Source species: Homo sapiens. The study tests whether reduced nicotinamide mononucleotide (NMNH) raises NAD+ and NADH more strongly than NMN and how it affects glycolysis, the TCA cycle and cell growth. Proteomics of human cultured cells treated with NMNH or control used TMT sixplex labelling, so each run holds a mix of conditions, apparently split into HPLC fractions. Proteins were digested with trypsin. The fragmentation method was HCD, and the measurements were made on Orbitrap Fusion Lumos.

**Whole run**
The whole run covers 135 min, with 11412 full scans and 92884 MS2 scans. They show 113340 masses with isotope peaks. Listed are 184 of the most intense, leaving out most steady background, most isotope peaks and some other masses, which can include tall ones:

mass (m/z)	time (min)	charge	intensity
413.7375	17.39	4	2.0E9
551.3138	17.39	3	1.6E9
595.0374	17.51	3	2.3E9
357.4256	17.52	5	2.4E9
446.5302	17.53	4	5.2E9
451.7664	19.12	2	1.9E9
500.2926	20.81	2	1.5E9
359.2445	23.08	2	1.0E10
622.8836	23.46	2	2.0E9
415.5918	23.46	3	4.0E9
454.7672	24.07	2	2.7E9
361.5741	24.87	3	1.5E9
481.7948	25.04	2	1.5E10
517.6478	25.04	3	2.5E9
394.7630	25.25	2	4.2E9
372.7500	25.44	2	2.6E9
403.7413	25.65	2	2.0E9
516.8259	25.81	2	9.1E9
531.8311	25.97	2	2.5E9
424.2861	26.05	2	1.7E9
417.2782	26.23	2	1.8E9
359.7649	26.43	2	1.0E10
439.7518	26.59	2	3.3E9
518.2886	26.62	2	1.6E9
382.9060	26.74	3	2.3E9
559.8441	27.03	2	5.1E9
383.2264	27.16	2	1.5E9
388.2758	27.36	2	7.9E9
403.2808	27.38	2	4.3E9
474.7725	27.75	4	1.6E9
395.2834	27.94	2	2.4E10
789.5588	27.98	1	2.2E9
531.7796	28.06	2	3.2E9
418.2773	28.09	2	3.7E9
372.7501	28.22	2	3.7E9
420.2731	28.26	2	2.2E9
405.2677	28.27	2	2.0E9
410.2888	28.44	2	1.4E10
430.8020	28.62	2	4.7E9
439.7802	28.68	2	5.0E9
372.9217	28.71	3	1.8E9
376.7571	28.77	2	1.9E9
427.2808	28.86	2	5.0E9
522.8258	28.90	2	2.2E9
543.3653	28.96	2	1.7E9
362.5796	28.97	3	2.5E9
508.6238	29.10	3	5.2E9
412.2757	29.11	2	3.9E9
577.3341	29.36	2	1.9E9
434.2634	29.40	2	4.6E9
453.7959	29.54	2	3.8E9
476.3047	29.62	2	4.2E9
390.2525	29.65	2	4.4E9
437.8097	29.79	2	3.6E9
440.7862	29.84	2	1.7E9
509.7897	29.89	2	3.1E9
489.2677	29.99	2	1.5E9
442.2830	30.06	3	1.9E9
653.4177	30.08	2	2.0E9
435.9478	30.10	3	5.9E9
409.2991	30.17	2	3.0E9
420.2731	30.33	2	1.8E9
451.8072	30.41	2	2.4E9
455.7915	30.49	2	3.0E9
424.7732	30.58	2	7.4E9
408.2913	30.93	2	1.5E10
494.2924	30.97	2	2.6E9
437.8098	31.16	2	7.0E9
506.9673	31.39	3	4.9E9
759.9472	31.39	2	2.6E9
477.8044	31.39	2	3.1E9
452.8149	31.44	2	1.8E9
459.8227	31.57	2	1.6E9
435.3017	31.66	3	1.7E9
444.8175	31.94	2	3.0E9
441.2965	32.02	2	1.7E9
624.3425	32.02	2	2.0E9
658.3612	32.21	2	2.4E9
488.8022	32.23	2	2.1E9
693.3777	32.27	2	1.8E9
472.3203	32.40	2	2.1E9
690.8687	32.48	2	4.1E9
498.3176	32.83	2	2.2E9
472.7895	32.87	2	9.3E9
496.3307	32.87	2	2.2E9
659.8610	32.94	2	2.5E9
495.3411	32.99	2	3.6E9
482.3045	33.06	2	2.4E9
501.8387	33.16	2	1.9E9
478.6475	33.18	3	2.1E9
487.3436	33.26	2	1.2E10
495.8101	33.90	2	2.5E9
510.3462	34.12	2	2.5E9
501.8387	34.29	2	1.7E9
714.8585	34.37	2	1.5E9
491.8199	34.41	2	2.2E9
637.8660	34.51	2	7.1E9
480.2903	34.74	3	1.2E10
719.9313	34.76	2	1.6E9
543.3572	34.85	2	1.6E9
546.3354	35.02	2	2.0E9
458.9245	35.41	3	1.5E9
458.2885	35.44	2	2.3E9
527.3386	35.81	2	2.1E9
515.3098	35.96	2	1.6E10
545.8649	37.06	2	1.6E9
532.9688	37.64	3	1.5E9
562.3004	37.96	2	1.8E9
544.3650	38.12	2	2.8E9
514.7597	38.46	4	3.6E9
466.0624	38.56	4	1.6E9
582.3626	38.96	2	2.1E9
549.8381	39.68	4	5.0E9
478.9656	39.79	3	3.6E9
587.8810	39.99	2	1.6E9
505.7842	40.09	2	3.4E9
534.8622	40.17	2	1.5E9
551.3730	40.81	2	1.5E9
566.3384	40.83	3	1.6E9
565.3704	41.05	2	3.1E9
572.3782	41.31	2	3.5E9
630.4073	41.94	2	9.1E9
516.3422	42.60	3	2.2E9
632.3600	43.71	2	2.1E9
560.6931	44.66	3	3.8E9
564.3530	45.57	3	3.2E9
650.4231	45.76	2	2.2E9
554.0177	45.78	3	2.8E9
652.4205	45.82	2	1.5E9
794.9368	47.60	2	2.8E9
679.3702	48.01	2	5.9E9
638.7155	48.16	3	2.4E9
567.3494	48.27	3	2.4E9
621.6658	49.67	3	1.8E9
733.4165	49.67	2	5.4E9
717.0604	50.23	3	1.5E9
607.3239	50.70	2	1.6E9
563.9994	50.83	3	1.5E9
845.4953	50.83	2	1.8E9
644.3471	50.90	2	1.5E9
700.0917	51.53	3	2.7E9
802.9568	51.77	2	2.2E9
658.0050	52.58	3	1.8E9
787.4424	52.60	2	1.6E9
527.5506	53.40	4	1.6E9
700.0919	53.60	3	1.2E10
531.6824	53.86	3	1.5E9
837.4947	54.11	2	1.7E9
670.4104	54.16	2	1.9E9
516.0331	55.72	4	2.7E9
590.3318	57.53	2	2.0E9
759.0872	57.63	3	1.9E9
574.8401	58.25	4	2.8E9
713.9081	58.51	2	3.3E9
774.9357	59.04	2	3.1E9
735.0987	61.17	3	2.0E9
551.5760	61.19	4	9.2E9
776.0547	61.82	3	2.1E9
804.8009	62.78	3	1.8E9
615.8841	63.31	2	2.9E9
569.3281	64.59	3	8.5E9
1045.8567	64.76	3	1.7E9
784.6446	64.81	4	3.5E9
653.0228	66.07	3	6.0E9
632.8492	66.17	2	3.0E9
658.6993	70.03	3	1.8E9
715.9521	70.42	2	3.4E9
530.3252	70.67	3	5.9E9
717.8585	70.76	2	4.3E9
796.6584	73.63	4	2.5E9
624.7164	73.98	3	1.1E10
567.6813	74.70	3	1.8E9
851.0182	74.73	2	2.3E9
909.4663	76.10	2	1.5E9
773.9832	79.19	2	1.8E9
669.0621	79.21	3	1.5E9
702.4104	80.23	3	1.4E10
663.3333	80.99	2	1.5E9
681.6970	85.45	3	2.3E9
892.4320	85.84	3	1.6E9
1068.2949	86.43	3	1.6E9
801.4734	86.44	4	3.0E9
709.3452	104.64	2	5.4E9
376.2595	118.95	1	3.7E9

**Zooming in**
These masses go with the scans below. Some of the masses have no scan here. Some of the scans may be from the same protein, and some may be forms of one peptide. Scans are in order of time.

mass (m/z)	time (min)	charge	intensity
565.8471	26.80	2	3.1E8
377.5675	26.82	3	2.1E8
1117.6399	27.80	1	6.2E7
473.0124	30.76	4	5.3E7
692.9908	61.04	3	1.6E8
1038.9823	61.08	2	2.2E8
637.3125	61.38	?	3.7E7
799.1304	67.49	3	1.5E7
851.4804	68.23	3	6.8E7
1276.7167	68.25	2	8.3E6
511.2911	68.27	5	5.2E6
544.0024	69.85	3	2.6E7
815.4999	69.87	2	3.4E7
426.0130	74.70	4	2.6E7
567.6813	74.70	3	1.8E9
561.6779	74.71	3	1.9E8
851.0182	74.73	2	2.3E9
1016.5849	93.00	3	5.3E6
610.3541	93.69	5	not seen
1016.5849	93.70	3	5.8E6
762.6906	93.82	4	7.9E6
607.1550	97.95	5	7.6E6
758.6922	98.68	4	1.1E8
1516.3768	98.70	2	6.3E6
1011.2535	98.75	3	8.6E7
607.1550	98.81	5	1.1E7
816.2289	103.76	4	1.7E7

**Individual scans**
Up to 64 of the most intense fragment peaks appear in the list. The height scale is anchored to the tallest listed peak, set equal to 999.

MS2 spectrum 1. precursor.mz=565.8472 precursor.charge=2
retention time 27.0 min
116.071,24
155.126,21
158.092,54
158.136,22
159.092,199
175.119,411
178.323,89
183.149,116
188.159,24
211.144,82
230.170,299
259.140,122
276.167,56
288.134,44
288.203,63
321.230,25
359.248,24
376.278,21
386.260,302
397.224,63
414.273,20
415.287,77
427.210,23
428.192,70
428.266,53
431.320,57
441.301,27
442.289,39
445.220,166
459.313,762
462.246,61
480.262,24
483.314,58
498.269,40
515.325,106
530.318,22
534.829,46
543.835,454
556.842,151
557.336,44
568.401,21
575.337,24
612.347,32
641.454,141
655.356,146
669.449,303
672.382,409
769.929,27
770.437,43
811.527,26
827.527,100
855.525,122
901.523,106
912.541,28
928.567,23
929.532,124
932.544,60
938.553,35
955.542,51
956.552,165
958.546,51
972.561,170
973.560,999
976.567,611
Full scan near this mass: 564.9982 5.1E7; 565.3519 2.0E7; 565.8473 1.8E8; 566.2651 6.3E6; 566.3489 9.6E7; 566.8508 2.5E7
Peptide matches:
* TK[+229.1629]PIWTR (firm)
Protein: Heat shock protein HSP 90-beta (HSP90AB1, P08238) (or a close relative)
Marked peaks: {"158.092": "y1-NH3", "159.092": "imm W", "175.119": "y1", "183.149": "PI-CO internal", "211.144": "PI internal", "230.170": "cleaved tag", "259.140": "y2-NH3", "276.167": "y2", "288.134": "WT internal", "397.224": "PIW internal", "428.266": "b5 2+", "431.320": "a2", "441.301": "b2-H2O", "442.289": "b2-NH3", "445.220": "y3-NH3", "459.313": "b2", "462.246": "y3", "498.269": "PIWT internal", "515.325": "y6 2+", "556.842": "precursor-H2O 2+", "557.336": "precursor-NH3 2+", "568.401": "K[+229.1629]PI internal", "641.454": "a4", "655.356": "y5-NH3", "669.449": "b4", "672.382": "y5", "855.525": "b5"}

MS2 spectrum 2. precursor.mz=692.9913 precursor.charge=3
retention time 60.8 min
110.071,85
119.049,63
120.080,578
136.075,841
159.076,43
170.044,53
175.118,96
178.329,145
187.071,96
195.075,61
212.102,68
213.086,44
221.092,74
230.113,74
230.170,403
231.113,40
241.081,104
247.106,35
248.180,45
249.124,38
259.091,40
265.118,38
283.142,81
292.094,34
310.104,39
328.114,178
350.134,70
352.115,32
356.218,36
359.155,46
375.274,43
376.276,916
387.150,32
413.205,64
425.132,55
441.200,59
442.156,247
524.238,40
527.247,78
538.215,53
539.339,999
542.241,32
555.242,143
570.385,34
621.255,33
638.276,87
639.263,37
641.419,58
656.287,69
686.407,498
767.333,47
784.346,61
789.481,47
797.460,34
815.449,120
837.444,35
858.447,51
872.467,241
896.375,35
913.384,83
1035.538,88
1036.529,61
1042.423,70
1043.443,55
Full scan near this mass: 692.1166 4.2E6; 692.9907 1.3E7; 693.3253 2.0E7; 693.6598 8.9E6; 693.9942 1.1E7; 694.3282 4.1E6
Peptide matches:
* NPDDITQEEYGEFYK[+229.1629] (firm)
Protein: Heat shock protein HSP 90-beta (HSP90AB1, P08238)
Marked peaks: {"120.080": "imm F", "136.075": "imm Y", "159.076": "GE-CO internal", "187.071": "GE internal", "195.075": "b2-NH3", "212.102": "b2", "213.086": "PD internal", "221.092": "YG internal", "230.113": "TQ internal", "230.170": "cleaved tag", "241.081": "EE-H2O internal", "259.091": "EE internal", "310.104": "b3-NH3", "328.114": "PDD internal", "350.134": "EYG internal", "359.155": "TQE internal", "376.276": "y1", "387.150": "QEE internal", "425.132": "b4-NH3", "441.200": "PDDI internal", "442.156": "b4", "527.247": "a5", "538.215": "b5-NH3", "539.339": "y2", "542.241": "PDDIT internal", "555.242": "b5", "638.276": "b6-H2O", "639.263": "b6-NH3", "656.287": "b6", "686.407": "y3", "784.346": "b7", "815.449": "y4", "872.467": "y5", "913.384": "b8", "1035.538": "y6", "1042.423": "b9"}

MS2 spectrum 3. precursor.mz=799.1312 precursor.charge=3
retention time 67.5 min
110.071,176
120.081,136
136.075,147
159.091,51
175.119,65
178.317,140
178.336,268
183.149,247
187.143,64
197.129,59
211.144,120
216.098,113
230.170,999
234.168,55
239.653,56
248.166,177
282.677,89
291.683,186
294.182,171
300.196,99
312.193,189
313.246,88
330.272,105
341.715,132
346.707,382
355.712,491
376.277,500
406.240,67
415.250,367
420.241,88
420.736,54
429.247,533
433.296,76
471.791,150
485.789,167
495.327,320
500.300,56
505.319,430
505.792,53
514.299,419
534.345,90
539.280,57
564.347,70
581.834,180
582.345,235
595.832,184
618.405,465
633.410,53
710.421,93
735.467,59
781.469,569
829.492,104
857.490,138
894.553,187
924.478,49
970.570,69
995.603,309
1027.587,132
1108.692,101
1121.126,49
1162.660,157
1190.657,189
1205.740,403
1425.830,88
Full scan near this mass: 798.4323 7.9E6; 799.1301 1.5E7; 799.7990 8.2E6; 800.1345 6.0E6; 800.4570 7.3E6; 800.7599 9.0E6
Peptide matches:
* [+229.1629]-KHSQFIGYPITLYLEK[+229.1629] (tentative)
* K[+229.1629]HSQFIGYPITLYLEK[+229.1629] (speculative)
* K[+229.1629]HSQFLGYPITLYLEK[+229.1629] (speculative)
Protein: Heat shock protein HSP 90-beta (HSP90AB1, P08238) (or a close relative)
Marked peaks (first sequence): {"110.071": "imm H", "120.081": "imm F", "136.075": "imm Y", "183.149": "PI-CO internal", "211.144": "PI internal", "216.098": "SQ internal", "230.170": "cleaved tag", "239.653": "b2-NH3 2+", "248.166": "b2 2+", "282.677": "b3-H2O 2+", "291.683": "b3 2+", "294.182": "PIT-H2O internal", "312.193": "PIT internal", "330.272": "a1", "346.707": "b4-H2O 2+", "355.712": "b4 2+", "376.277": "y1", "420.241": "b5-H2O 2+", "420.736": "b5-NH3 2+", "429.247": "b5 2+", "485.789": "b6 2+", "495.327": "b2", "505.319": "y2", "505.792": "b7-NH3 2+", "514.299": "b7 2+", "564.347": "b3-H2O", "595.832": "b8 2+", "618.405": "y3", "710.421": "b4", "781.469": "y4", "829.492": "a5", "857.490": "b5", "894.553": "y5", "970.570": "b6", "995.603": "y6", "1027.587": "b7", "1108.692": "y7", "1162.660": "a8", "1190.657": "b8", "1205.740": "y8", "1425.830": "y10"}

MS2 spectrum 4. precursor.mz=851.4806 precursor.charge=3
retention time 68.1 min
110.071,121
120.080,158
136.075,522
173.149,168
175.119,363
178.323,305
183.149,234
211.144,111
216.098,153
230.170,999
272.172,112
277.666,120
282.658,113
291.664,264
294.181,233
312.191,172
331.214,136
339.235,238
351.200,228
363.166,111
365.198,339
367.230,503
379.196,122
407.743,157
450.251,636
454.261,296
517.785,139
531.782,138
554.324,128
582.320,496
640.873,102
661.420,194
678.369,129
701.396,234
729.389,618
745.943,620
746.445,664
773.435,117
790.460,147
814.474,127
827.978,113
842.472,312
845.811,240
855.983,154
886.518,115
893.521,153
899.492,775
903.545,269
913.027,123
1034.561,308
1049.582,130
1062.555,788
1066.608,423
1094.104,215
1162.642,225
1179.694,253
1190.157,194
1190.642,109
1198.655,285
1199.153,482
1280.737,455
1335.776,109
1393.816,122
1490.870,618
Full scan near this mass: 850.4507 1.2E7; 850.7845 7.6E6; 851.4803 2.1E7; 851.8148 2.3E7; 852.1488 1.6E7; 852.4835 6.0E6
Peptide matches:
* [+229.1629]-HSQFIGYPITLYLEK[+229.1629]ER (fair)
* [+229.1629]-HSQFLGYPITLYLEK[+229.1629]ER (speculative)
These differ only by I and L, which have the same mass.
Protein: Heat shock protein HSP 90-beta (HSP90AB1, P08238) (or a close relative)
Marked peaks (first sequence): {"110.071": "imm H", "120.080": "imm F", "136.075": "imm Y", "175.119": "y1", "183.149": "PI-CO internal", "211.144": "PI internal", "216.098": "SQ internal", "230.170": "cleaved tag", "282.658": "b3-H2O 2+", "291.664": "b3 2+", "294.181": "PIT-H2O internal", "312.191": "PIT internal", "331.214": "y3 2+", "339.235": "a1", "363.166": "SQF internal", "365.198": "b4 2+", "367.230": "b1", "450.251": "b6 2+", "454.261": "b2", "531.782": "b7 2+", "554.324": "a3", "582.320": "b3", "640.873": "y8 2+", "661.420": "y3", "678.369": "b10-H2O 2+", "701.396": "a4", "729.389": "b4", "745.943": "y10 2+", "746.445": "y10 2+ isotope", "773.435": "y4-NH3", "790.460": "y4", "814.474": "a5", "842.472": "b5", "845.811": "precursor-NH3 3+", "855.983": "y12 2+", "886.518": "y5-NH3", "899.492": "b6", "903.545": "y5", "1034.561": "a7", "1049.582": "y6-NH3", "1062.555": "b7", "1066.608": "y6", "1179.694": "y7", "1280.737": "y8", "1393.816": "y9", "1490.870": "y10"}

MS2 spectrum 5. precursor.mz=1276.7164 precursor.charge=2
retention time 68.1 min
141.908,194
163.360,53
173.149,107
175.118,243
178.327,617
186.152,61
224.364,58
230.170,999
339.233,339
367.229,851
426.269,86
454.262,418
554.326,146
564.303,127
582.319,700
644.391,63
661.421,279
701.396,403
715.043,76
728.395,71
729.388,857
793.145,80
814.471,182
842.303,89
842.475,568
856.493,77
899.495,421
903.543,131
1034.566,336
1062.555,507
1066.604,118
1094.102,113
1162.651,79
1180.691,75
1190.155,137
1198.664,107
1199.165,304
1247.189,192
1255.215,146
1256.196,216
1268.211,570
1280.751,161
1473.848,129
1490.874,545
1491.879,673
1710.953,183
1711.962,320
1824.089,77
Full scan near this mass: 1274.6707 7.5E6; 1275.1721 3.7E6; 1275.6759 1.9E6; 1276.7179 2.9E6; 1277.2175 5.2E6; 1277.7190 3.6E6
Peptide matches:
* [+229.1629]-HSQFIGYPITLYLEK[+229.1629]ER (fair)
* [+229.1629]-HSQFLGYPITLYLEK[+229.1629]ER (speculative)
These differ only by I and L, which have the same mass.
Protein: Heat shock protein HSP 90-beta (HSP90AB1, P08238) (or a close relative)
Marked peaks (first sequence): {"175.118": "y1", "230.170": "cleaved tag", "339.233": "a1", "367.229": "b1", "426.269": "a2", "454.262": "b2", "554.326": "a3", "564.303": "b3-H2O", "582.319": "b3", "644.391": "y3-NH3", "661.421": "y3", "701.396": "a4", "729.388": "b4", "814.471": "a5", "842.475": "b5", "899.495": "b6", "903.543": "y5", "1034.566": "a7", "1062.555": "b7", "1066.604": "y6", "1162.651": "y7-NH3", "1268.211": "precursor-NH3 2+", "1280.751": "y8", "1473.848": "y10-NH3", "1490.874": "y10", "1491.879": "y10 isotope", "1710.953": "y12", "1711.962": "y12 isotope"}

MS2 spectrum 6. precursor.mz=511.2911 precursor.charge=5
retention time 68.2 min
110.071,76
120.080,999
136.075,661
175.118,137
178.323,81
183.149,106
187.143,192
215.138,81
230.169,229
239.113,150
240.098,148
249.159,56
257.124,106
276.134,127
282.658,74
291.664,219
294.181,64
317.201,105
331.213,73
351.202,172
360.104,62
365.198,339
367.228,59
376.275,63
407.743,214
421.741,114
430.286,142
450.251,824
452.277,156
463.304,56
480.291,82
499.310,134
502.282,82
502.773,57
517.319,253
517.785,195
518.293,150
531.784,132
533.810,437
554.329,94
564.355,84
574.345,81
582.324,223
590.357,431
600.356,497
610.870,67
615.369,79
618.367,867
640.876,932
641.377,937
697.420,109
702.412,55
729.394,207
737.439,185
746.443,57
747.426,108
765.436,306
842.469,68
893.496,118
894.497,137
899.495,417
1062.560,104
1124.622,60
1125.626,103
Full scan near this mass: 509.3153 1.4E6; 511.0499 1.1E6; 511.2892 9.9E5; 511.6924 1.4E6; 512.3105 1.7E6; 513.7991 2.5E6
Peptide matches:
* [+229.1629]-HSQFIGYPITLYLEK[+229.1629]ER (fair)
* [+229.1629]-HSQFLGYPITLYLEK[+229.1629]ER (speculative)
These differ only by I and L, which have the same mass.
Protein: Heat shock protein HSP 90-beta (HSP90AB1, P08238) (or a close relative)
Marked peaks (first sequence): {"110.071": "imm H", "120.080": "imm F", "136.075": "imm Y", "175.118": "y1", "187.143": "IT-CO internal", "215.138": "IT internal", "230.169": "cleaved tag", "276.134": "QF internal", "282.658": "b3-H2O 2+", "291.664": "b3 2+", "331.213": "y3 2+", "365.198": "b4 2+", "367.228": "b1", "421.741": "b5 2+", "450.251": "b6 2+", "452.277": "y5 2+", "531.784": "b7 2+", "533.810": "y6 2+", "554.329": "a3", "582.324": "b3", "590.357": "y7 2+", "640.876": "y8 2+", "641.377": "y8 2+ isotope", "697.420": "y9 2+", "729.394": "b4", "737.439": "y10-NH3 2+", "842.469": "b5", "899.495": "b6", "1062.560": "b7"}

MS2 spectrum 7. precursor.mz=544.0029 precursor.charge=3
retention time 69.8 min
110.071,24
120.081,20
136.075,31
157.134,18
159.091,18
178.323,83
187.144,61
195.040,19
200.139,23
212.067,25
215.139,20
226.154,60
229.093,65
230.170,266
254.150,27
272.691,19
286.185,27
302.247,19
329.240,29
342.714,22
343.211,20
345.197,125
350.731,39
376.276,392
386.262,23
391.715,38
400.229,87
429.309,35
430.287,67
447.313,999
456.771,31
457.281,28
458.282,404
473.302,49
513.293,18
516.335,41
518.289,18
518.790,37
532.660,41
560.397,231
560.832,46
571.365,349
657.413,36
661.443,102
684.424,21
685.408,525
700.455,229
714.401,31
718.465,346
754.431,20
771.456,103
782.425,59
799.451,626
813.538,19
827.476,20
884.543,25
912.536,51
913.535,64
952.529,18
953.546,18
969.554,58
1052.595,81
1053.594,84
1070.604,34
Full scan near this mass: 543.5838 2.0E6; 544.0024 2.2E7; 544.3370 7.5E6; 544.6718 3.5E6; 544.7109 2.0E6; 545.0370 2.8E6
Peptide matches:
* [+229.1629]-DLINNLGTIAK[+229.1629] (firm)
Protein: Heat shock protein HSP 90-beta (HSP90AB1, P08238) (or a close relative)
Marked peaks: {"187.144": "TI-CO internal", "215.139": "TI internal", "229.093": "NN internal", "230.170": "cleaved tag", "345.197": "b1", "350.731": "y5-H2O 2+", "376.276": "y1", "430.287": "a2", "447.313": "y2", "458.282": "b2", "473.302": "y7 2+", "560.397": "y3", "571.365": "b3", "657.413": "a4", "661.443": "y4", "685.408": "b4", "700.455": "y5-H2O", "718.465": "y5", "771.456": "a5", "782.425": "b5-NH3", "799.451": "b5", "813.538": "y6-H2O", "884.543": "a6", "912.536": "b6", "952.529": "b7-NH3", "969.554": "b7", "1052.595": "b8-H2O", "1053.594": "b8-H2O isotope", "1070.604": "b8"}

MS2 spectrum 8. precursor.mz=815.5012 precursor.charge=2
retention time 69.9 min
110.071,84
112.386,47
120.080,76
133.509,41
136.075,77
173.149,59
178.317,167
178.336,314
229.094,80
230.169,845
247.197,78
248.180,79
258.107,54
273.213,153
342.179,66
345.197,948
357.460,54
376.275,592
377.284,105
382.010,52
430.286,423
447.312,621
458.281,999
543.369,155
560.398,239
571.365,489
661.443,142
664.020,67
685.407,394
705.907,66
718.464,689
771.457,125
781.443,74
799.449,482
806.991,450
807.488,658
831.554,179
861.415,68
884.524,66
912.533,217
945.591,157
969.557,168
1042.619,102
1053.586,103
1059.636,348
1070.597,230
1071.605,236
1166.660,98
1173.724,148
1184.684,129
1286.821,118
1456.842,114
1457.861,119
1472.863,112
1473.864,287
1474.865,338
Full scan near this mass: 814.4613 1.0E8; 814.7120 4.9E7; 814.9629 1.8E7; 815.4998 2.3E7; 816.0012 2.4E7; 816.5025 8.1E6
Same neutral mass as scan 7, at another charge and at about the same time. Shared peaks include that scan's b6, b7, b8, y1, y2, y3, y4 and y5.
Peptide matches:
* [+229.1629]-DLINNLGTIAK[+229.1629] (firm)
Protein: Heat shock protein HSP 90-beta (HSP90AB1, P08238) (or a close relative)
Marked peaks: {"229.094": "NN internal", "230.169": "cleaved tag", "342.179": "INN internal", "345.197": "b1", "376.275": "y1", "430.286": "a2", "447.312": "y2", "458.281": "b2", "543.369": "a3", "560.398": "y3", "571.365": "b3", "661.443": "y4", "685.407": "b4", "718.464": "y5", "771.457": "a5", "781.443": "b5-H2O", "799.449": "b5", "806.991": "precursor-NH3 2+", "807.488": "precursor-NH3 2+ isotope", "831.554": "y6", "912.533": "b6", "945.591": "y7", "969.557": "b7", "1059.636": "y8", "1070.597": "b8", "1071.605": "b8 isotope", "1166.660": "b9-NH3"}

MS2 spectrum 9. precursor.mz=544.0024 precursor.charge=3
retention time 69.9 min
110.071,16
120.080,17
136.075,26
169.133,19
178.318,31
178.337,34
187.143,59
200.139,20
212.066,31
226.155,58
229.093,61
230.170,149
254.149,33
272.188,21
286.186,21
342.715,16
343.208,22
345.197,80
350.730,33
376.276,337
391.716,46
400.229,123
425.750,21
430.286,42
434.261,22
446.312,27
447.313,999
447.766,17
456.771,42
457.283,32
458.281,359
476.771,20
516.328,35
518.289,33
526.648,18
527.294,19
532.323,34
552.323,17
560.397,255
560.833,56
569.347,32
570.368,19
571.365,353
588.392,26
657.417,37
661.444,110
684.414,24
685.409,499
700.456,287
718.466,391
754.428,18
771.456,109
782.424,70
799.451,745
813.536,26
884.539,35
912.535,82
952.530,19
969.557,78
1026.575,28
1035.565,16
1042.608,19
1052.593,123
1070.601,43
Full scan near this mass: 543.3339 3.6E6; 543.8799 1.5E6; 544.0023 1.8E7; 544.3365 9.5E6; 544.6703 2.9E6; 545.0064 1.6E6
Same precursor as scan 7 and at about the same time. Recurring here: that scan's b6, b7, b8, y1, y2, y3, y4 and y5.
Peptide matches:
* [+229.1629]-DLINNLGTIAK[+229.1629] (firm)
Protein: Heat shock protein HSP 90-beta (HSP90AB1, P08238) (or a close relative)
Marked peaks: {"229.093": "NN internal", "230.170": "cleaved tag", "272.188": "y3-NH3 2+", "345.197": "b1", "350.730": "y5-H2O 2+", "376.276": "y1", "430.286": "a2", "447.313": "y2", "458.281": "b2", "560.397": "y3", "571.365": "b3", "657.417": "a4", "661.444": "y4", "685.409": "b4", "700.456": "y5-H2O", "718.466": "y5", "771.456": "a5", "782.424": "b5-NH3", "799.451": "b5", "813.536": "y6-H2O", "884.539": "a6", "912.535": "b6", "952.530": "b7-NH3", "969.557": "b7", "1042.608": "y8-NH3", "1052.593": "b8-H2O", "1070.601": "b8"}

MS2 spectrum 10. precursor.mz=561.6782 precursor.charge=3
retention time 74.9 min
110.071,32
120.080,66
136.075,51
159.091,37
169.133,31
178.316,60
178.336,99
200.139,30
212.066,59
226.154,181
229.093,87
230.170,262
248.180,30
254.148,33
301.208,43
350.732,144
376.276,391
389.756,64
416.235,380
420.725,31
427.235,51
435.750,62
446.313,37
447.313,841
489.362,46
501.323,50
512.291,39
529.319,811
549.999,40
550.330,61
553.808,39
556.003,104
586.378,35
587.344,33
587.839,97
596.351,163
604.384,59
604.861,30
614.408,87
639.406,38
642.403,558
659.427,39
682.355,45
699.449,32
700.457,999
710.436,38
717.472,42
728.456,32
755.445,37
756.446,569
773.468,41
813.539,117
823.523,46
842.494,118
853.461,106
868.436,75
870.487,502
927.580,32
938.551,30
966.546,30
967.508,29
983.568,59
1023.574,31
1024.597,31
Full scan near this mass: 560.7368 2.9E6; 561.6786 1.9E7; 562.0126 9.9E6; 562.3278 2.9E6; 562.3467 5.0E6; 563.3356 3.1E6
Peptide matches:
* [+229.1629]-ADLINNLGT[-18.0106]IAK[+229.1629] (good)
Protein: Heat shock protein HSP 90-beta (HSP90AB1, P08238) (or a close relative)
Marked peaks: {"229.093": "NN internal", "230.170": "cleaved tag", "254.148": "LGT[-18.0106] internal", "301.208": "b1", "350.732": "y5 2+", "376.276": "y1", "416.235": "b2", "447.313": "y2", "501.323": "a3", "529.319": "b3", "556.003": "precursor-NH3 3+", "614.408": "a4", "642.403": "b4", "700.457": "y5", "728.456": "a5", "756.446": "b5", "813.539": "y6", "842.494": "a6", "853.461": "b6-NH3", "870.487": "b6", "927.580": "y7", "966.546": "b7-NH3", "983.568": "b7", "1023.574": "b8-NH3", "1024.597": "y8-NH3"}

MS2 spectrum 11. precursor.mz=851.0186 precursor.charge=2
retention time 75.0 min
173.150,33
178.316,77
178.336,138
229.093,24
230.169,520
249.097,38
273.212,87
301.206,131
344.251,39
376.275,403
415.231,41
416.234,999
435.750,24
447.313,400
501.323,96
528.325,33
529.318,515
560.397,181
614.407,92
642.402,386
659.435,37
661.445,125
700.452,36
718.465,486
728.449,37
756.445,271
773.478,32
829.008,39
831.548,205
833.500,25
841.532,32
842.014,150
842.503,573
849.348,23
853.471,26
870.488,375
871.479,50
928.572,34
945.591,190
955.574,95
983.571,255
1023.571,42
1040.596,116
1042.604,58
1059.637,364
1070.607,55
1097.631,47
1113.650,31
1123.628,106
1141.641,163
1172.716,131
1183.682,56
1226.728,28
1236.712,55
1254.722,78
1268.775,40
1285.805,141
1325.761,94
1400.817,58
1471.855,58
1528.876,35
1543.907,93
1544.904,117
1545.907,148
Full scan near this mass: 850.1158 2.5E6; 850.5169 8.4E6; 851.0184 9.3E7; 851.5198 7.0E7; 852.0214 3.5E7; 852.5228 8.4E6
Relative to scan 10, the neutral mass is about 18.01 Da heavier. The peaks in common include scan 10's b2, b3, b4, b5, b6, b7, y1 and y2. Shifted by that mass: that scan's y5 to 718.465, y6 to 831.548, y7 to 945.591.
Peptide matches:
* [+229.1629]-ADLINNLGTIAK[+229.1629] (firm)
Protein: Heat shock protein HSP 90-beta (HSP90AB1, P08238) (or a close relative)
Marked peaks: {"229.093": "NN internal", "230.169": "cleaved tag", "273.212": "a1", "301.206": "b1", "376.275": "y1", "416.234": "b2", "447.313": "y2", "501.323": "a3", "529.318": "b3", "560.397": "y3", "614.407": "a4", "642.402": "b4", "661.445": "y4", "700.452": "y5-H2O", "718.465": "y5", "728.449": "a5", "756.445": "b5", "831.548": "y6", "842.014": "precursor-H2O 2+", "842.503": "precursor-NH3 2+", "870.488": "b6", "928.572": "y7-NH3", "945.591": "y7", "955.574": "a7", "983.571": "b7", "1023.571": "b8-NH3", "1040.596": "b8", "1042.604": "y8-NH3", "1059.637": "y8", "1113.650": "a9", "1123.628": "b9-H2O", "1141.641": "b9", "1172.716": "y9", "1226.728": "a10", "1236.712": "b10-H2O", "1254.722": "b10", "1268.775": "y10-NH3", "1285.805": "y10", "1325.761": "b11"}

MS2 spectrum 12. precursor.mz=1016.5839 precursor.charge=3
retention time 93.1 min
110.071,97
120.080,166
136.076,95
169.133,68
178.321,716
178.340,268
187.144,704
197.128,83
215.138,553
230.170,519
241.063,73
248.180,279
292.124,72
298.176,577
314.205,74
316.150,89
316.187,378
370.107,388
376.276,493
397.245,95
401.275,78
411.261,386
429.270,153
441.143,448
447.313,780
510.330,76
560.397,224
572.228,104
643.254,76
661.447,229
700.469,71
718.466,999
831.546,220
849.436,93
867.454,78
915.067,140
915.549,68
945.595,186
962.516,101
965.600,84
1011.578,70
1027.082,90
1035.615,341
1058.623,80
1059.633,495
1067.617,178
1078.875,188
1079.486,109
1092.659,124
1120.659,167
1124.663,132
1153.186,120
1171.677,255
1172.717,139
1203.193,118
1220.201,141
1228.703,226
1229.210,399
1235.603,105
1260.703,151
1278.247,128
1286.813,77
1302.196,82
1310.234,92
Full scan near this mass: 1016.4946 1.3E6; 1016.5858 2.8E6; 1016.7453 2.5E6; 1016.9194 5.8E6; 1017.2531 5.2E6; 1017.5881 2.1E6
Peptide matches:
* TLTIVDTGIGM[+15.9949]TK[+229.1629]ADLINNLGTIAK[+229.1629] (tentative)
* TLTLVDTGIGM[+15.9949]TK[+229.1629]ADLINNLGTIAK[+229.1629] (tentative)
These differ only by I and L, which have the same mass.
Protein: Heat shock protein HSP 90-beta (HSP90AB1, P08238) (or a close relative)
Marked peaks (first sequence): {"187.144": "a2", "197.128": "b2-H2O", "215.138": "b2", "230.170": "cleaved tag", "298.176": "b3-H2O", "314.205": "TIV internal", "316.150": "VDT internal", "316.187": "b3", "376.276": "y1", "401.275": "a4", "411.261": "b4-H2O", "429.270": "b4", "447.313": "y2", "510.330": "b5-H2O", "560.397": "y3", "661.447": "y4", "718.466": "y5", "831.546": "y6", "915.067": "y13 2+", "945.595": "y7", "965.600": "y14 2+", "1035.615": "y16-CH4SO 2+", "1058.623": "y16-H2O 2+", "1059.633": "y8", "1067.617": "y16 2+", "1172.717": "y9", "1203.193": "y19 2+", "1228.703": "y20-CH4SO 2+", "1229.210": "y20-CH4SO 2+ isotope", "1260.703": "y20 2+", "1278.247": "y21-CH4SO 2+", "1310.234": "y21 2+"}

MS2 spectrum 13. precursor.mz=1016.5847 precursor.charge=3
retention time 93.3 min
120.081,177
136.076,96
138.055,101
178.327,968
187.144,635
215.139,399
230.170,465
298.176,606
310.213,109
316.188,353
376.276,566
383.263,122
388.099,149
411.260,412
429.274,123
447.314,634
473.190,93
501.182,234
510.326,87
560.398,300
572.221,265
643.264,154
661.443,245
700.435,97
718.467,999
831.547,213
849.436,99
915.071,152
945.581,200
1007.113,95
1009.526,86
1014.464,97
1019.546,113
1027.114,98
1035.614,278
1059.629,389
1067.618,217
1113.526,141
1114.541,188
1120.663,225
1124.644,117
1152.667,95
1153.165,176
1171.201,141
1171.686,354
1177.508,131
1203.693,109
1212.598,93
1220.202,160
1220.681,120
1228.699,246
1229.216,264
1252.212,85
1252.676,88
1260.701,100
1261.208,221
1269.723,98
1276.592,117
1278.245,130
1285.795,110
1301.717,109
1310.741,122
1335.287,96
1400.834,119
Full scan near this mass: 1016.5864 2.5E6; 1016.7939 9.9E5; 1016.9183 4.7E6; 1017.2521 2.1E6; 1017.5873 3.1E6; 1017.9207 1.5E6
Peptide matches:
* TLTIVDTGIGM[+15.9949]TK[+229.1629]ADLINNLGTIAK[+229.1629] (tentative)
* TLTLVDTGIGM[+15.9949]TK[+229.1629]ADLINNLGTIAK[+229.1629] (tentative)
These differ only by I and L, which have the same mass.
Protein: Heat shock protein HSP 90-beta (HSP90AB1, P08238) (or a close relative)
Marked peaks (first sequence): {"187.144": "a2", "215.139": "b2", "230.170": "cleaved tag", "298.176": "b3-H2O", "316.188": "b3", "376.276": "y1", "411.260": "b4-H2O", "429.274": "b4", "447.314": "y2", "510.326": "b5-H2O", "560.398": "y3", "661.443": "y4", "718.467": "y5", "831.547": "y6", "915.071": "y13 2+", "945.581": "y7", "1035.614": "y16-CH4SO 2+", "1059.629": "y8", "1067.618": "y16 2+", "1152.667": "y18 2+", "1153.165": "y18 2+ isotope", "1252.212": "y20-NH3 2+", "1260.701": "y20 2+", "1261.208": "y20 2+ isotope", "1285.795": "y10", "1301.717": "y21-NH3 2+", "1400.834": "y11"}

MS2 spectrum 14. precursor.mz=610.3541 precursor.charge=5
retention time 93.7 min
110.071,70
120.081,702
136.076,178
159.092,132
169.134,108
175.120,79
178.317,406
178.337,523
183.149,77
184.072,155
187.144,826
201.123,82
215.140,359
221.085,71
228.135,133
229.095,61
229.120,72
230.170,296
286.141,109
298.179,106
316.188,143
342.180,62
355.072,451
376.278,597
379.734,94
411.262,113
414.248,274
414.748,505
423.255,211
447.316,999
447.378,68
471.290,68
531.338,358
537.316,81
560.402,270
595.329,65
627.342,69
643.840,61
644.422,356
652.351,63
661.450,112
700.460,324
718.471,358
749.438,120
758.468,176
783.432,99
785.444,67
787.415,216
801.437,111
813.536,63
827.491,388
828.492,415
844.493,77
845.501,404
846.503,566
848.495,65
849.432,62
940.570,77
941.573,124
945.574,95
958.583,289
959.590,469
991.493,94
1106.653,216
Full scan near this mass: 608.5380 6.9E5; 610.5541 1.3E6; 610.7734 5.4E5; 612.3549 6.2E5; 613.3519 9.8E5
Peptide matches:
* TLTIVDTGIGM[+15.9949]TK[+229.1629]ADLINNLGTIAK[+229.1629] (tentative)
* TLTLVDTGIGM[+15.9949]TK[+229.1629]ADLINNLGTIAK[+229.1629] (tentative)
These differ only by I and L, which have the same mass.
Protein: Heat shock protein HSP 90-beta (HSP90AB1, P08238) (or a close relative)
Marked peaks (first sequence): {"187.144": "a2", "215.140": "b2", "228.135": "GIG internal", "230.170": "cleaved tag", "298.179": "b3-H2O", "316.188": "b3", "342.180": "INN internal", "376.278": "y1", "411.262": "b4-H2O", "447.316": "y2", "560.402": "y3", "644.422": "y4-NH3", "661.450": "y4", "700.460": "y5-H2O", "718.471": "y5", "783.432": "b8-H2O", "801.437": "b8", "813.536": "y6-H2O"}

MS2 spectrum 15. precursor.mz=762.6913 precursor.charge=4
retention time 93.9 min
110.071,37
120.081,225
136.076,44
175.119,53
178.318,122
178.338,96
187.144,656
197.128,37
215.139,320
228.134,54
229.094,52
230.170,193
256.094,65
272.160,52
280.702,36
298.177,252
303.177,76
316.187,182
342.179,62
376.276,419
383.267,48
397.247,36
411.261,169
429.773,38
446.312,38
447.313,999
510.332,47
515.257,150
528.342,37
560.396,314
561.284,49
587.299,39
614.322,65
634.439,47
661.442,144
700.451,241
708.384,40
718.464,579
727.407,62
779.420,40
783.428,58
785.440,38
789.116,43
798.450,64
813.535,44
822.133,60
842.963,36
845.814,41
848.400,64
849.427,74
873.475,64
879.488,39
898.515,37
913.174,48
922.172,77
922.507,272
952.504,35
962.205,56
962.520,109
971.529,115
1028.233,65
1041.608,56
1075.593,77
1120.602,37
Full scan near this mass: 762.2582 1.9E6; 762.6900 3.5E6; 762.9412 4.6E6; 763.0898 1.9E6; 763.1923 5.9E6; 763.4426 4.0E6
Peptide matches:
* TLTIVDTGIGM[+15.9949]TK[+229.1629]ADLINNLGTIAK[+229.1629] (tentative)
* TLTLVDTGIGM[+15.9949]TK[+229.1629]ADLINNLGTIAK[+229.1629] (tentative)
These differ only by I and L, which have the same mass.
Protein: Heat shock protein HSP 90-beta (HSP90AB1, P08238) (or a close relative)
Marked peaks (first sequence): {"187.144": "a2", "197.128": "b2-H2O", "215.139": "b2", "228.134": "IN internal", "229.094": "NN internal", "230.170": "cleaved tag", "272.160": "TGI internal", "280.702": "y3 2+", "298.177": "b3-H2O", "316.187": "b3", "342.179": "INN internal", "376.276": "y1", "411.261": "b4-H2O", "447.313": "y2", "510.332": "b5-H2O", "528.342": "b5", "560.396": "y3", "661.442": "y4", "700.451": "y5-H2O", "718.464": "y5", "783.428": "b8-H2O", "813.535": "y6-H2O", "873.475": "b15-NH3 2+", "971.529": "b10"}

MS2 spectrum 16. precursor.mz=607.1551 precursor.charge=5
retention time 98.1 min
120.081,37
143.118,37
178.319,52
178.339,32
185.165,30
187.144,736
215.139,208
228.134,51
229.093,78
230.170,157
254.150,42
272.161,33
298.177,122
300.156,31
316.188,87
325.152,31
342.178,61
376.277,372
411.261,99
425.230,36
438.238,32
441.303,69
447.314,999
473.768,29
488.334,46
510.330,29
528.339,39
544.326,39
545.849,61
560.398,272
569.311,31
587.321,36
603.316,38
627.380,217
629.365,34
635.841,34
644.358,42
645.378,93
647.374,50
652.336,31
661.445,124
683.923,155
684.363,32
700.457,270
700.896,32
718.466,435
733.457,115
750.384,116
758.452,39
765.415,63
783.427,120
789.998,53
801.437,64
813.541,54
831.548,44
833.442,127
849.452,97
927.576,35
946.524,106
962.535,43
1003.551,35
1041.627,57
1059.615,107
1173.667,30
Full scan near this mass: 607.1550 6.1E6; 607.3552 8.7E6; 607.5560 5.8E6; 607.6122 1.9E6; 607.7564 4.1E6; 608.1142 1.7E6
Peptide matches:
* TLTIVDTGIGMTK[+229.1629]ADLINNLGTIAK[+229.1629] (tentative)
* TLTLVDTGIGMTK[+229.1629]ADLINNLGTIAK[+229.1629] (tentative)
These differ only by I and L, which have the same mass.
Protein: Heat shock protein HSP 90-beta (HSP90AB1, P08238) (or a close relative)
Marked peaks (first sequence): {"187.144": "a2", "215.139": "b2", "228.134": "IN internal", "229.093": "NN internal", "230.170": "cleaved tag", "254.150": "TGI-H2O internal", "272.161": "TGI internal", "298.177": "b3-H2O", "300.156": "ADL internal", "316.188": "b3", "342.178": "INN internal", "376.277": "y1", "411.261": "b4-H2O", "447.314": "y2", "510.330": "b5-H2O", "528.339": "b5", "544.326": "K[+229.1629]AD internal", "560.398": "y3", "645.378": "TK[+229.1629]AD internal", "647.374": "GMTK[+229.1629] internal", "661.445": "y4", "700.457": "y5-H2O", "718.466": "y5", "783.427": "b8-H2O", "801.437": "b8", "813.541": "y6-H2O", "831.548": "y6", "927.576": "y7-H2O", "1041.627": "y8-H2O"}

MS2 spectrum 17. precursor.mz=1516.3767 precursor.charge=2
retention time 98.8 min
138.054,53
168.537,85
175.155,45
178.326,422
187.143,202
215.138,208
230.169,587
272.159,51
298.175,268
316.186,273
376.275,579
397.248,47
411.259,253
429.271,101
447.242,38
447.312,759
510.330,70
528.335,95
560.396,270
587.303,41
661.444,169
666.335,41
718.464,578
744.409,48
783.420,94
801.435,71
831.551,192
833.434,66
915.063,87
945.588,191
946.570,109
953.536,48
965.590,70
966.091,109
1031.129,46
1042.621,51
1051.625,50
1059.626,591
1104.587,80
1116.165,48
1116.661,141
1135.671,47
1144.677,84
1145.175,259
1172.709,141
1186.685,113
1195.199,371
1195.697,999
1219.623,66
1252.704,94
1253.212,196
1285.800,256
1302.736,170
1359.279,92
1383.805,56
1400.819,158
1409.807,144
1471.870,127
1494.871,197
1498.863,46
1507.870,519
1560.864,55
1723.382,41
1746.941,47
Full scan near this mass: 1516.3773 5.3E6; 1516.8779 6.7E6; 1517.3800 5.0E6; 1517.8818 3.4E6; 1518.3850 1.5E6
Peptide matches:
* TLTIVDTGIGMTK[+229.1629]ADLINNLGTIAK[+229.1629] (tentative)
* TLTLVDTGIGMTK[+229.1629]ADLINNLGTIAK[+229.1629] (tentative)
These differ only by I and L, which have the same mass.
Protein: Heat shock protein HSP 90-beta (HSP90AB1, P08238) (or a close relative)
Marked peaks (first sequence): {"187.143": "a2", "215.138": "b2", "230.169": "cleaved tag", "272.159": "TGI internal", "298.175": "b3-H2O", "316.186": "b3", "376.275": "y1", "411.259": "b4-H2O", "429.271": "b4", "447.312": "y2", "510.330": "b5-H2O", "528.335": "b5", "560.396": "y3", "661.444": "y4", "718.464": "y5", "744.409": "b7", "783.420": "b8-H2O", "801.435": "b8", "831.551": "y6", "915.063": "y13 2+", "945.588": "y7", "953.536": "b10-H2O", "965.590": "y14 2+", "966.091": "y14 2+ isotope", "1031.129": "y15 2+", "1042.621": "y8-NH3", "1059.626": "y8", "1116.165": "y17 2+", "1135.671": "y18-H2O 2+", "1144.677": "y18 2+", "1172.709": "y9", "1186.685": "y19-NH3 2+", "1195.199": "y19 2+", "1195.697": "y19 2+ isotope", "1252.704": "y20 2+", "1253.212": "y20 2+ isotope", "1285.800": "y10", "1383.805": "y11-NH3", "1400.819": "y11", "1471.870": "y12", "1507.870": "precursor-NH3 2+", "1560.864": "b13", "1746.941": "b15"}

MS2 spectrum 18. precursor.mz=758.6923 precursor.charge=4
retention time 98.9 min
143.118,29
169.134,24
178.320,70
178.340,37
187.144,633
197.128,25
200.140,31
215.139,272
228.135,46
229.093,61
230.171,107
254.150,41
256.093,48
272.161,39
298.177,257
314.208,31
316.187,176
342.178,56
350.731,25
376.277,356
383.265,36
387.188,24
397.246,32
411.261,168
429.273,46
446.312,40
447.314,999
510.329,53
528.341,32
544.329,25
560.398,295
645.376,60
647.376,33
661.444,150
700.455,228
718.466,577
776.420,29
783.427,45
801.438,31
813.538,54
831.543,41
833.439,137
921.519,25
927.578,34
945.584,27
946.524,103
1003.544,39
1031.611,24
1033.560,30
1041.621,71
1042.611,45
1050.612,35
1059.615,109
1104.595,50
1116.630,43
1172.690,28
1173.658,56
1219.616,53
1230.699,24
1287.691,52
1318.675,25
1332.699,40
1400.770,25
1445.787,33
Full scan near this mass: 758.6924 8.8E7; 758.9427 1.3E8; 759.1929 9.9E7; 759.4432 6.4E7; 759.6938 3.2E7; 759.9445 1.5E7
Peptide matches:
* TLTIVDTGIGMTK[+229.1629]ADLINNLGTIAK[+229.1629] (tentative)
* TLTLVDTGIGMTK[+229.1629]ADLINNLGTIAK[+229.1629] (tentative)
These differ only by I and L, which have the same mass.
Protein: Heat shock protein HSP 90-beta (HSP90AB1, P08238) (or a close relative)
Marked peaks (first sequence): {"187.144": "a2", "197.128": "b2-H2O", "200.140": "IN-CO internal", "215.139": "b2", "228.135": "IN internal", "229.093": "NN internal", "230.171": "cleaved tag", "254.150": "TGI-H2O internal", "272.161": "TGI internal", "298.177": "b3-H2O", "314.208": "TIV internal", "316.187": "b3", "342.178": "INN internal", "350.731": "y5-H2O 2+", "376.277": "y1", "387.188": "DTGI internal", "411.261": "b4-H2O", "429.273": "b4", "447.314": "y2", "510.329": "b5-H2O", "528.341": "b5", "544.329": "K[+229.1629]AD internal", "560.398": "y3", "645.376": "TK[+229.1629]AD internal", "647.376": "GMTK[+229.1629] internal", "661.444": "y4", "700.455": "y5-H2O", "718.466": "y5", "783.427": "b8-H2O", "801.438": "b8", "813.538": "y6-H2O", "831.543": "y6", "921.519": "b16-H2O 2+", "927.578": "y7-H2O", "945.584": "y7", "1041.621": "y8-H2O", "1042.611": "y8-NH3", "1050.612": "y16-H2O 2+", "1059.615": "y16 2+"}

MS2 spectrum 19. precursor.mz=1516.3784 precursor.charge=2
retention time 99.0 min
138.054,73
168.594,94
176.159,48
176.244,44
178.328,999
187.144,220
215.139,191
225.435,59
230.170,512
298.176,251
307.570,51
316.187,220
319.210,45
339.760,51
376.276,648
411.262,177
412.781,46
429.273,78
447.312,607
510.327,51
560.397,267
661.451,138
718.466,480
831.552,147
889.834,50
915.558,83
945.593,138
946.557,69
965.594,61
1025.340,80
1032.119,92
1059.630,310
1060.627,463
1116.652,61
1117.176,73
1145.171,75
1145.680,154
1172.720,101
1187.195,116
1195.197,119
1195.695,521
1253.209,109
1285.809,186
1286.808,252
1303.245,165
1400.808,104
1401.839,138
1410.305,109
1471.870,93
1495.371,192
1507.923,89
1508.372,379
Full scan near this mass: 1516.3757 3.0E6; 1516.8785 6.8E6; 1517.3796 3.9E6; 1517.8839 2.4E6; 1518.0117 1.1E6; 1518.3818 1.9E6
Peptide matches:
* TLTIVDTGIGMTK[+229.1629]ADLINNLGTIAK[+229.1629] (tentative)
* TLTLVDTGIGMTK[+229.1629]ADLINNLGTIAK[+229.1629] (tentative)
These differ only by I and L, which have the same mass.
Protein: Heat shock protein HSP 90-beta (HSP90AB1, P08238) (or a close relative)
Marked peaks (first sequence): {"187.144": "a2", "215.139": "b2", "230.170": "cleaved tag", "298.176": "b3-H2O", "316.187": "b3", "376.276": "y1", "411.262": "b4-H2O", "429.273": "b4", "447.312": "y2", "510.327": "b5-H2O", "560.397": "y3", "661.451": "y4", "718.466": "y5", "831.552": "y6", "945.593": "y7", "965.594": "y14 2+", "1059.630": "y8", "1172.720": "y9", "1195.197": "y19 2+", "1285.809": "y10", "1286.808": "y10 isotope", "1471.870": "y12"}

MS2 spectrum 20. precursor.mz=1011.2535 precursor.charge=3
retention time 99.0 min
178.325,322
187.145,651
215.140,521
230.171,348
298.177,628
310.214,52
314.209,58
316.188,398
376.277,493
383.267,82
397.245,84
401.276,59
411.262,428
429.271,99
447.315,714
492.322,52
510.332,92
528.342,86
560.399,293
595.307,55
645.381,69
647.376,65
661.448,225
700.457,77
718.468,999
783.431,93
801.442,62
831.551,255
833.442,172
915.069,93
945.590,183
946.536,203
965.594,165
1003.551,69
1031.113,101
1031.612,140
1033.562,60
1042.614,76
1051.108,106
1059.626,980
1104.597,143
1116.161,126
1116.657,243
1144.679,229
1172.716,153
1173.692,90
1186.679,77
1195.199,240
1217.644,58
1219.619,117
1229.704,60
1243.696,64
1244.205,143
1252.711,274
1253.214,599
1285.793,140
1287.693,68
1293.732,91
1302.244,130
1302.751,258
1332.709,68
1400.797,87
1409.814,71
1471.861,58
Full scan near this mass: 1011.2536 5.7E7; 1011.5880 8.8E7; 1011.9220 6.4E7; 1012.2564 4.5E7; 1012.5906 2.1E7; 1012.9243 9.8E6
Peptide matches:
* TLTIVDTGIGMTK[+229.1629]ADLINNLGTIAK[+229.1629] (tentative)
* TLTLVDTGIGMTK[+229.1629]ADLINNLGTIAK[+229.1629] (tentative)
These differ only by I and L, which have the same mass.
Protein: Heat shock protein HSP 90-beta (HSP90AB1, P08238) (or a close relative)
Marked peaks (first sequence): {"187.145": "a2", "215.140": "b2", "230.171": "cleaved tag", "298.177": "b3-H2O", "314.209": "TIV internal", "316.188": "b3", "376.277": "y1", "401.276": "a4", "411.262": "b4-H2O", "429.271": "b4", "447.315": "y2", "510.332": "b5-H2O", "528.342": "b5", "560.399": "y3", "645.381": "TK[+229.1629]AD internal", "647.376": "GMTK[+229.1629] internal", "661.448": "y4", "700.457": "y5-H2O", "718.468": "y5", "783.431": "b8-H2O", "801.442": "b8", "831.551": "y6", "915.069": "y13 2+", "945.590": "y7", "965.594": "y14 2+", "1031.113": "y15 2+", "1031.612": "y15 2+ isotope", "1042.614": "y8-NH3", "1051.108": "y16-NH3 2+", "1059.626": "y8", "1116.161": "y17 2+", "1116.657": "y17 2+ isotope", "1144.679": "y18 2+", "1172.716": "y9", "1186.679": "y19-NH3 2+", "1195.199": "y19 2+", "1243.696": "y20-H2O 2+", "1244.205": "y20-NH3 2+", "1252.711": "y20 2+", "1253.214": "y20 2+ isotope", "1285.793": "y10", "1293.732": "y21-NH3 2+", "1302.244": "y21 2+", "1302.751": "y21 2+ isotope", "1400.797": "y23-NH3 2+", "1471.861": "y12"}

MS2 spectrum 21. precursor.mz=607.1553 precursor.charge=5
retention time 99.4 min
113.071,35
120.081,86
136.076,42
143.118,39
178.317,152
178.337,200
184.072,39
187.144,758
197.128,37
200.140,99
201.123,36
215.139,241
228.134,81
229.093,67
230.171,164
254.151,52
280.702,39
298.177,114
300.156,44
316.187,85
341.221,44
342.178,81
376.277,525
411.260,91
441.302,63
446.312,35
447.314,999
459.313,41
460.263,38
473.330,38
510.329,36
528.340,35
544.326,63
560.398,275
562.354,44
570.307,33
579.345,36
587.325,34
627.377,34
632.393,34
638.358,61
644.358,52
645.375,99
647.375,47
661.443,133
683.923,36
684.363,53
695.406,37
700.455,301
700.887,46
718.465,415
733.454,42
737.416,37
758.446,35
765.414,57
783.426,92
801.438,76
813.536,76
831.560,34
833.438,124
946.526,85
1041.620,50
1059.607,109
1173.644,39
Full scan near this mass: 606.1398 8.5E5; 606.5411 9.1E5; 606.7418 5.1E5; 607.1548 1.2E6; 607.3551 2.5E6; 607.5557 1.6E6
Peptide matches:
* TLTIVDTGIGMTK[+229.1629]ADLINNLGTIAK[+229.1629] (tentative)
* TLTLVDTGIGMTK[+229.1629]ADLINNLGTIAK[+229.1629] (tentative)
These differ only by I and L, which have the same mass.
Protein: Heat shock protein HSP 90-beta (HSP90AB1, P08238) (or a close relative)
Marked peaks (first sequence): {"187.144": "a2", "197.128": "b2-H2O", "200.140": "IN-CO internal", "215.139": "b2", "228.134": "IN internal", "229.093": "NN internal", "230.171": "cleaved tag", "280.702": "y3 2+", "298.177": "b3-H2O", "300.156": "ADL internal", "316.187": "b3", "341.221": "LIN internal", "342.178": "INN internal", "376.277": "y1", "411.260": "b4-H2O", "441.302": "TK[+229.1629]-H2O internal", "447.314": "y2", "459.313": "TK[+229.1629] internal", "510.329": "b5-H2O", "528.340": "b5", "544.326": "K[+229.1629]AD internal", "560.398": "y3", "645.375": "TK[+229.1629]AD internal", "647.375": "GMTK[+229.1629] internal", "661.443": "y4", "700.455": "y5-H2O", "718.465": "y5", "783.426": "b8-H2O", "801.438": "b8", "813.536": "y6-H2O", "1041.620": "y8-H2O"}

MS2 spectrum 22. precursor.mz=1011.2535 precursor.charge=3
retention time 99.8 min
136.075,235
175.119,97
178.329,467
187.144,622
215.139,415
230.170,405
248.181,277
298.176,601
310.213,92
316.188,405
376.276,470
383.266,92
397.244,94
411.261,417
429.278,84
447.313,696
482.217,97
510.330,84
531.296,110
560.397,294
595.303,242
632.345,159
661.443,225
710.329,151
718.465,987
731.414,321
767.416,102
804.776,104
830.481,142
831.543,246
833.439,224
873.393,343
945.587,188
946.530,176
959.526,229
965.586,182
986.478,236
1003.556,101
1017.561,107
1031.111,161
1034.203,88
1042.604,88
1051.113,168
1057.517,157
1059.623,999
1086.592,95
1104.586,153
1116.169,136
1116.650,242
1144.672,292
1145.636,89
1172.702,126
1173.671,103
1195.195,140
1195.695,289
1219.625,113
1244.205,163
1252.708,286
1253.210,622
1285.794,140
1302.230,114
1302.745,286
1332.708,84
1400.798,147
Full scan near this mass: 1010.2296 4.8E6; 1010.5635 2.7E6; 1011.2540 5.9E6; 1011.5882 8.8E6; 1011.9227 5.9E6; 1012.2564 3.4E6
Peptide matches:
* TLTIVDTGIGMTK[+229.1629]ADLINNLGTIAK[+229.1629] (tentative)
* TLTLVDTGIGMTK[+229.1629]ADLINNLGTIAK[+229.1629] (tentative)
These differ only by I and L, which have the same mass.
Protein: Heat shock protein HSP 90-beta (HSP90AB1, P08238) (or a close relative)
Marked peaks (first sequence): {"187.144": "a2", "215.139": "b2", "230.170": "cleaved tag", "298.176": "b3-H2O", "316.188": "b3", "376.276": "y1", "411.261": "b4-H2O", "429.278": "b4", "447.313": "y2", "510.330": "b5-H2O", "560.397": "y3", "661.443": "y4", "718.465": "y5", "831.543": "y6", "945.587": "y7", "965.586": "y14 2+", "1031.111": "y15 2+", "1042.604": "y8-NH3", "1051.113": "y16-NH3 2+", "1059.623": "y8", "1116.169": "y17 2+", "1144.672": "y18 2+", "1172.702": "y9", "1195.195": "y19 2+", "1195.695": "y19 2+ isotope", "1244.205": "y20-NH3 2+", "1252.708": "y20 2+", "1253.210": "y20 2+ isotope", "1285.794": "y10", "1302.230": "y21 2+", "1400.798": "y23-NH3 2+"}

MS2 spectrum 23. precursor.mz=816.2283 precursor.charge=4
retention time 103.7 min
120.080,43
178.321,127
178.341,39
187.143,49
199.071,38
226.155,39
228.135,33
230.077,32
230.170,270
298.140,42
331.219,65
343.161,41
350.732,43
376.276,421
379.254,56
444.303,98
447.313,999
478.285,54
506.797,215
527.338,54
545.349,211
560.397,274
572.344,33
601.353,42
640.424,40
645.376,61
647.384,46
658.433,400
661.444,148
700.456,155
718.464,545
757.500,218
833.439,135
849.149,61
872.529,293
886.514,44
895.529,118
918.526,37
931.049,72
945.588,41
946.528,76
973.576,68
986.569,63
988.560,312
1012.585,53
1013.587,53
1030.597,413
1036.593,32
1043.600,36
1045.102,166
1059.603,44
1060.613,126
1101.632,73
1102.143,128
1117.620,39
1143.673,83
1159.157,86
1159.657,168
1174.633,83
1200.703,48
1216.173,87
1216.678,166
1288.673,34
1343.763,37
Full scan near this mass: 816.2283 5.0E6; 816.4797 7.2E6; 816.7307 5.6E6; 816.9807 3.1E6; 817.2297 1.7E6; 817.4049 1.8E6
Peptide matches:
* [+229.1629]-TLTIVDTGIGMTK[+229.1629]ADLIN[+0.9840]NLGTIAK[+229.1629] (tentative)
* [+229.1629]-TLTLVDTGIGMTK[+229.1629]ADLIN[+0.9840]NLGTIAK[+229.1629] (tentative)
These differ only by I and L, which have the same mass.
Protein: Heat shock protein HSP 90-beta (HSP90AB1, P08238) (or a close relative)
Marked peaks (first sequence): {"228.135": "NL internal", "230.077": "N[+0.9840]N internal", "230.170": "cleaved tag", "331.219": "b1", "343.161": "IN[+0.9840]N internal", "350.732": "y5-H2O 2+", "376.276": "y1", "444.303": "b2", "447.313": "y2", "527.338": "b3-H2O", "545.349": "b3", "560.397": "y3", "640.424": "b4-H2O", "645.376": "TK[+229.1629]AD internal", "658.433": "b4", "661.444": "y4", "700.456": "y5-H2O", "718.464": "y5", "757.500": "b5", "872.529": "b6", "895.529": "b13 2+", "931.049": "b14 2+", "945.588": "y7", "973.576": "b7", "988.560": "b15 2+", "1012.585": "b8-H2O", "1013.587": "b8-H2O isotope", "1030.597": "b8", "1036.593": "b16-NH3 2+", "1043.600": "y8-NH3", "1045.102": "b16 2+", "1060.613": "y8", "1143.673": "b9", "1159.157": "b18 2+", "1159.657": "b18 2+ isotope", "1200.703": "b10", "1216.173": "b19 2+", "1216.678": "b19 2+ isotope"}

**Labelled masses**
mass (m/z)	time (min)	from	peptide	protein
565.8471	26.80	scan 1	TK[+229.1629]PIWTR	HSP90AB1 (or a close relative)
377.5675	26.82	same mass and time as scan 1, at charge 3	TK[+229.1629]PIWTR	HSP90AB1 (or a close relative)
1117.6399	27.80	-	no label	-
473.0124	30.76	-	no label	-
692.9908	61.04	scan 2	NPDDITQEEYGEFYK[+229.1629]	HSP90AB1
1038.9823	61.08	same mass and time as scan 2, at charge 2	NPDDITQEEYGEFYK[+229.1629]	HSP90AB1
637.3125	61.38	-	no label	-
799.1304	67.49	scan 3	[+229.1629]-KHSQFIGYPITLYLEK[+229.1629] (site uncertain)	HSP90AB1 (or a close relative)
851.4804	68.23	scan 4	[+229.1629]-HSQFIGYPITLYLEK[+229.1629]ER (I or L uncertain)	HSP90AB1 (or a close relative)
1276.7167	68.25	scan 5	[+229.1629]-HSQFIGYPITLYLEK[+229.1629]ER (I or L uncertain)	HSP90AB1 (or a close relative)
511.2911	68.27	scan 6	[+229.1629]-HSQFIGYPITLYLEK[+229.1629]ER (I or L uncertain)	HSP90AB1 (or a close relative)
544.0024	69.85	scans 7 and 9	[+229.1629]-DLINNLGTIAK[+229.1629]	HSP90AB1 (or a close relative)
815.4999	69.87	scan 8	[+229.1629]-DLINNLGTIAK[+229.1629]	HSP90AB1 (or a close relative)
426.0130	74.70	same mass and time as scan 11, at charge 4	[+229.1629]-ADLINNLGTIAK[+229.1629]	HSP90AB1 (or a close relative)
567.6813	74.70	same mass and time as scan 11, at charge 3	[+229.1629]-ADLINNLGTIAK[+229.1629]	HSP90AB1 (or a close relative)
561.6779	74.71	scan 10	[+229.1629]-ADLINNLGT[-18.0106]IAK[+229.1629]	HSP90AB1 (or a close relative)
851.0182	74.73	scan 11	[+229.1629]-ADLINNLGTIAK[+229.1629]	HSP90AB1 (or a close relative)
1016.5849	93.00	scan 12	TLTIVDTGIGM[+15.9949]TK[+229.1629]ADLINNLGTIAK[+229.1629] (I or L uncertain)	HSP90AB1 (or a close relative)
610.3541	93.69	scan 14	TLTIVDTGIGM[+15.9949]TK[+229.1629]ADLINNLGTIAK[+229.1629] (I or L uncertain)	HSP90AB1 (or a close relative)
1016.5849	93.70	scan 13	TLTIVDTGIGM[+15.9949]TK[+229.1629]ADLINNLGTIAK[+229.1629] (I or L uncertain)	HSP90AB1 (or a close relative)
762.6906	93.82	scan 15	TLTIVDTGIGM[+15.9949]TK[+229.1629]ADLINNLGTIAK[+229.1629] (I or L uncertain)	HSP90AB1 (or a close relative)
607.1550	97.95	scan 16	TLTIVDTGIGMTK[+229.1629]ADLINNLGTIAK[+229.1629] (I or L uncertain)	HSP90AB1 (or a close relative)
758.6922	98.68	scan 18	TLTIVDTGIGMTK[+229.1629]ADLINNLGTIAK[+229.1629] (I or L uncertain)	HSP90AB1 (or a close relative)
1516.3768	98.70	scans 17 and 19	TLTIVDTGIGMTK[+229.1629]ADLINNLGTIAK[+229.1629] (I or L uncertain)	HSP90AB1 (or a close relative)
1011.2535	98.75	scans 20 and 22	TLTIVDTGIGMTK[+229.1629]ADLINNLGTIAK[+229.1629] (I or L uncertain)	HSP90AB1 (or a close relative)
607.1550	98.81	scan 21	TLTIVDTGIGMTK[+229.1629]ADLINNLGTIAK[+229.1629] (I or L uncertain)	HSP90AB1 (or a close relative)
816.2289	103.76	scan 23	[+229.1629]-TLTIVDTGIGMTK[+229.1629]ADLIN[+0.9840]NLGTIAK[+229.1629] (I or L uncertain)	HSP90AB1 (or a close relative)

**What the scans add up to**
- Scans 1, 2, 3, 4, 5, 6, 7, 8, 9, 10, 11, 12, 13, 14, 15, 16, 17, 18, 19, 20, 21, 22 and 23: 7 peptides of Heat shock protein HSP 90-beta (HSP90AB1, P08238). These scans cover residues 83-107, 204-221 and 285-306 of its 724 residues. 6 of the peptides could also come from a close relative.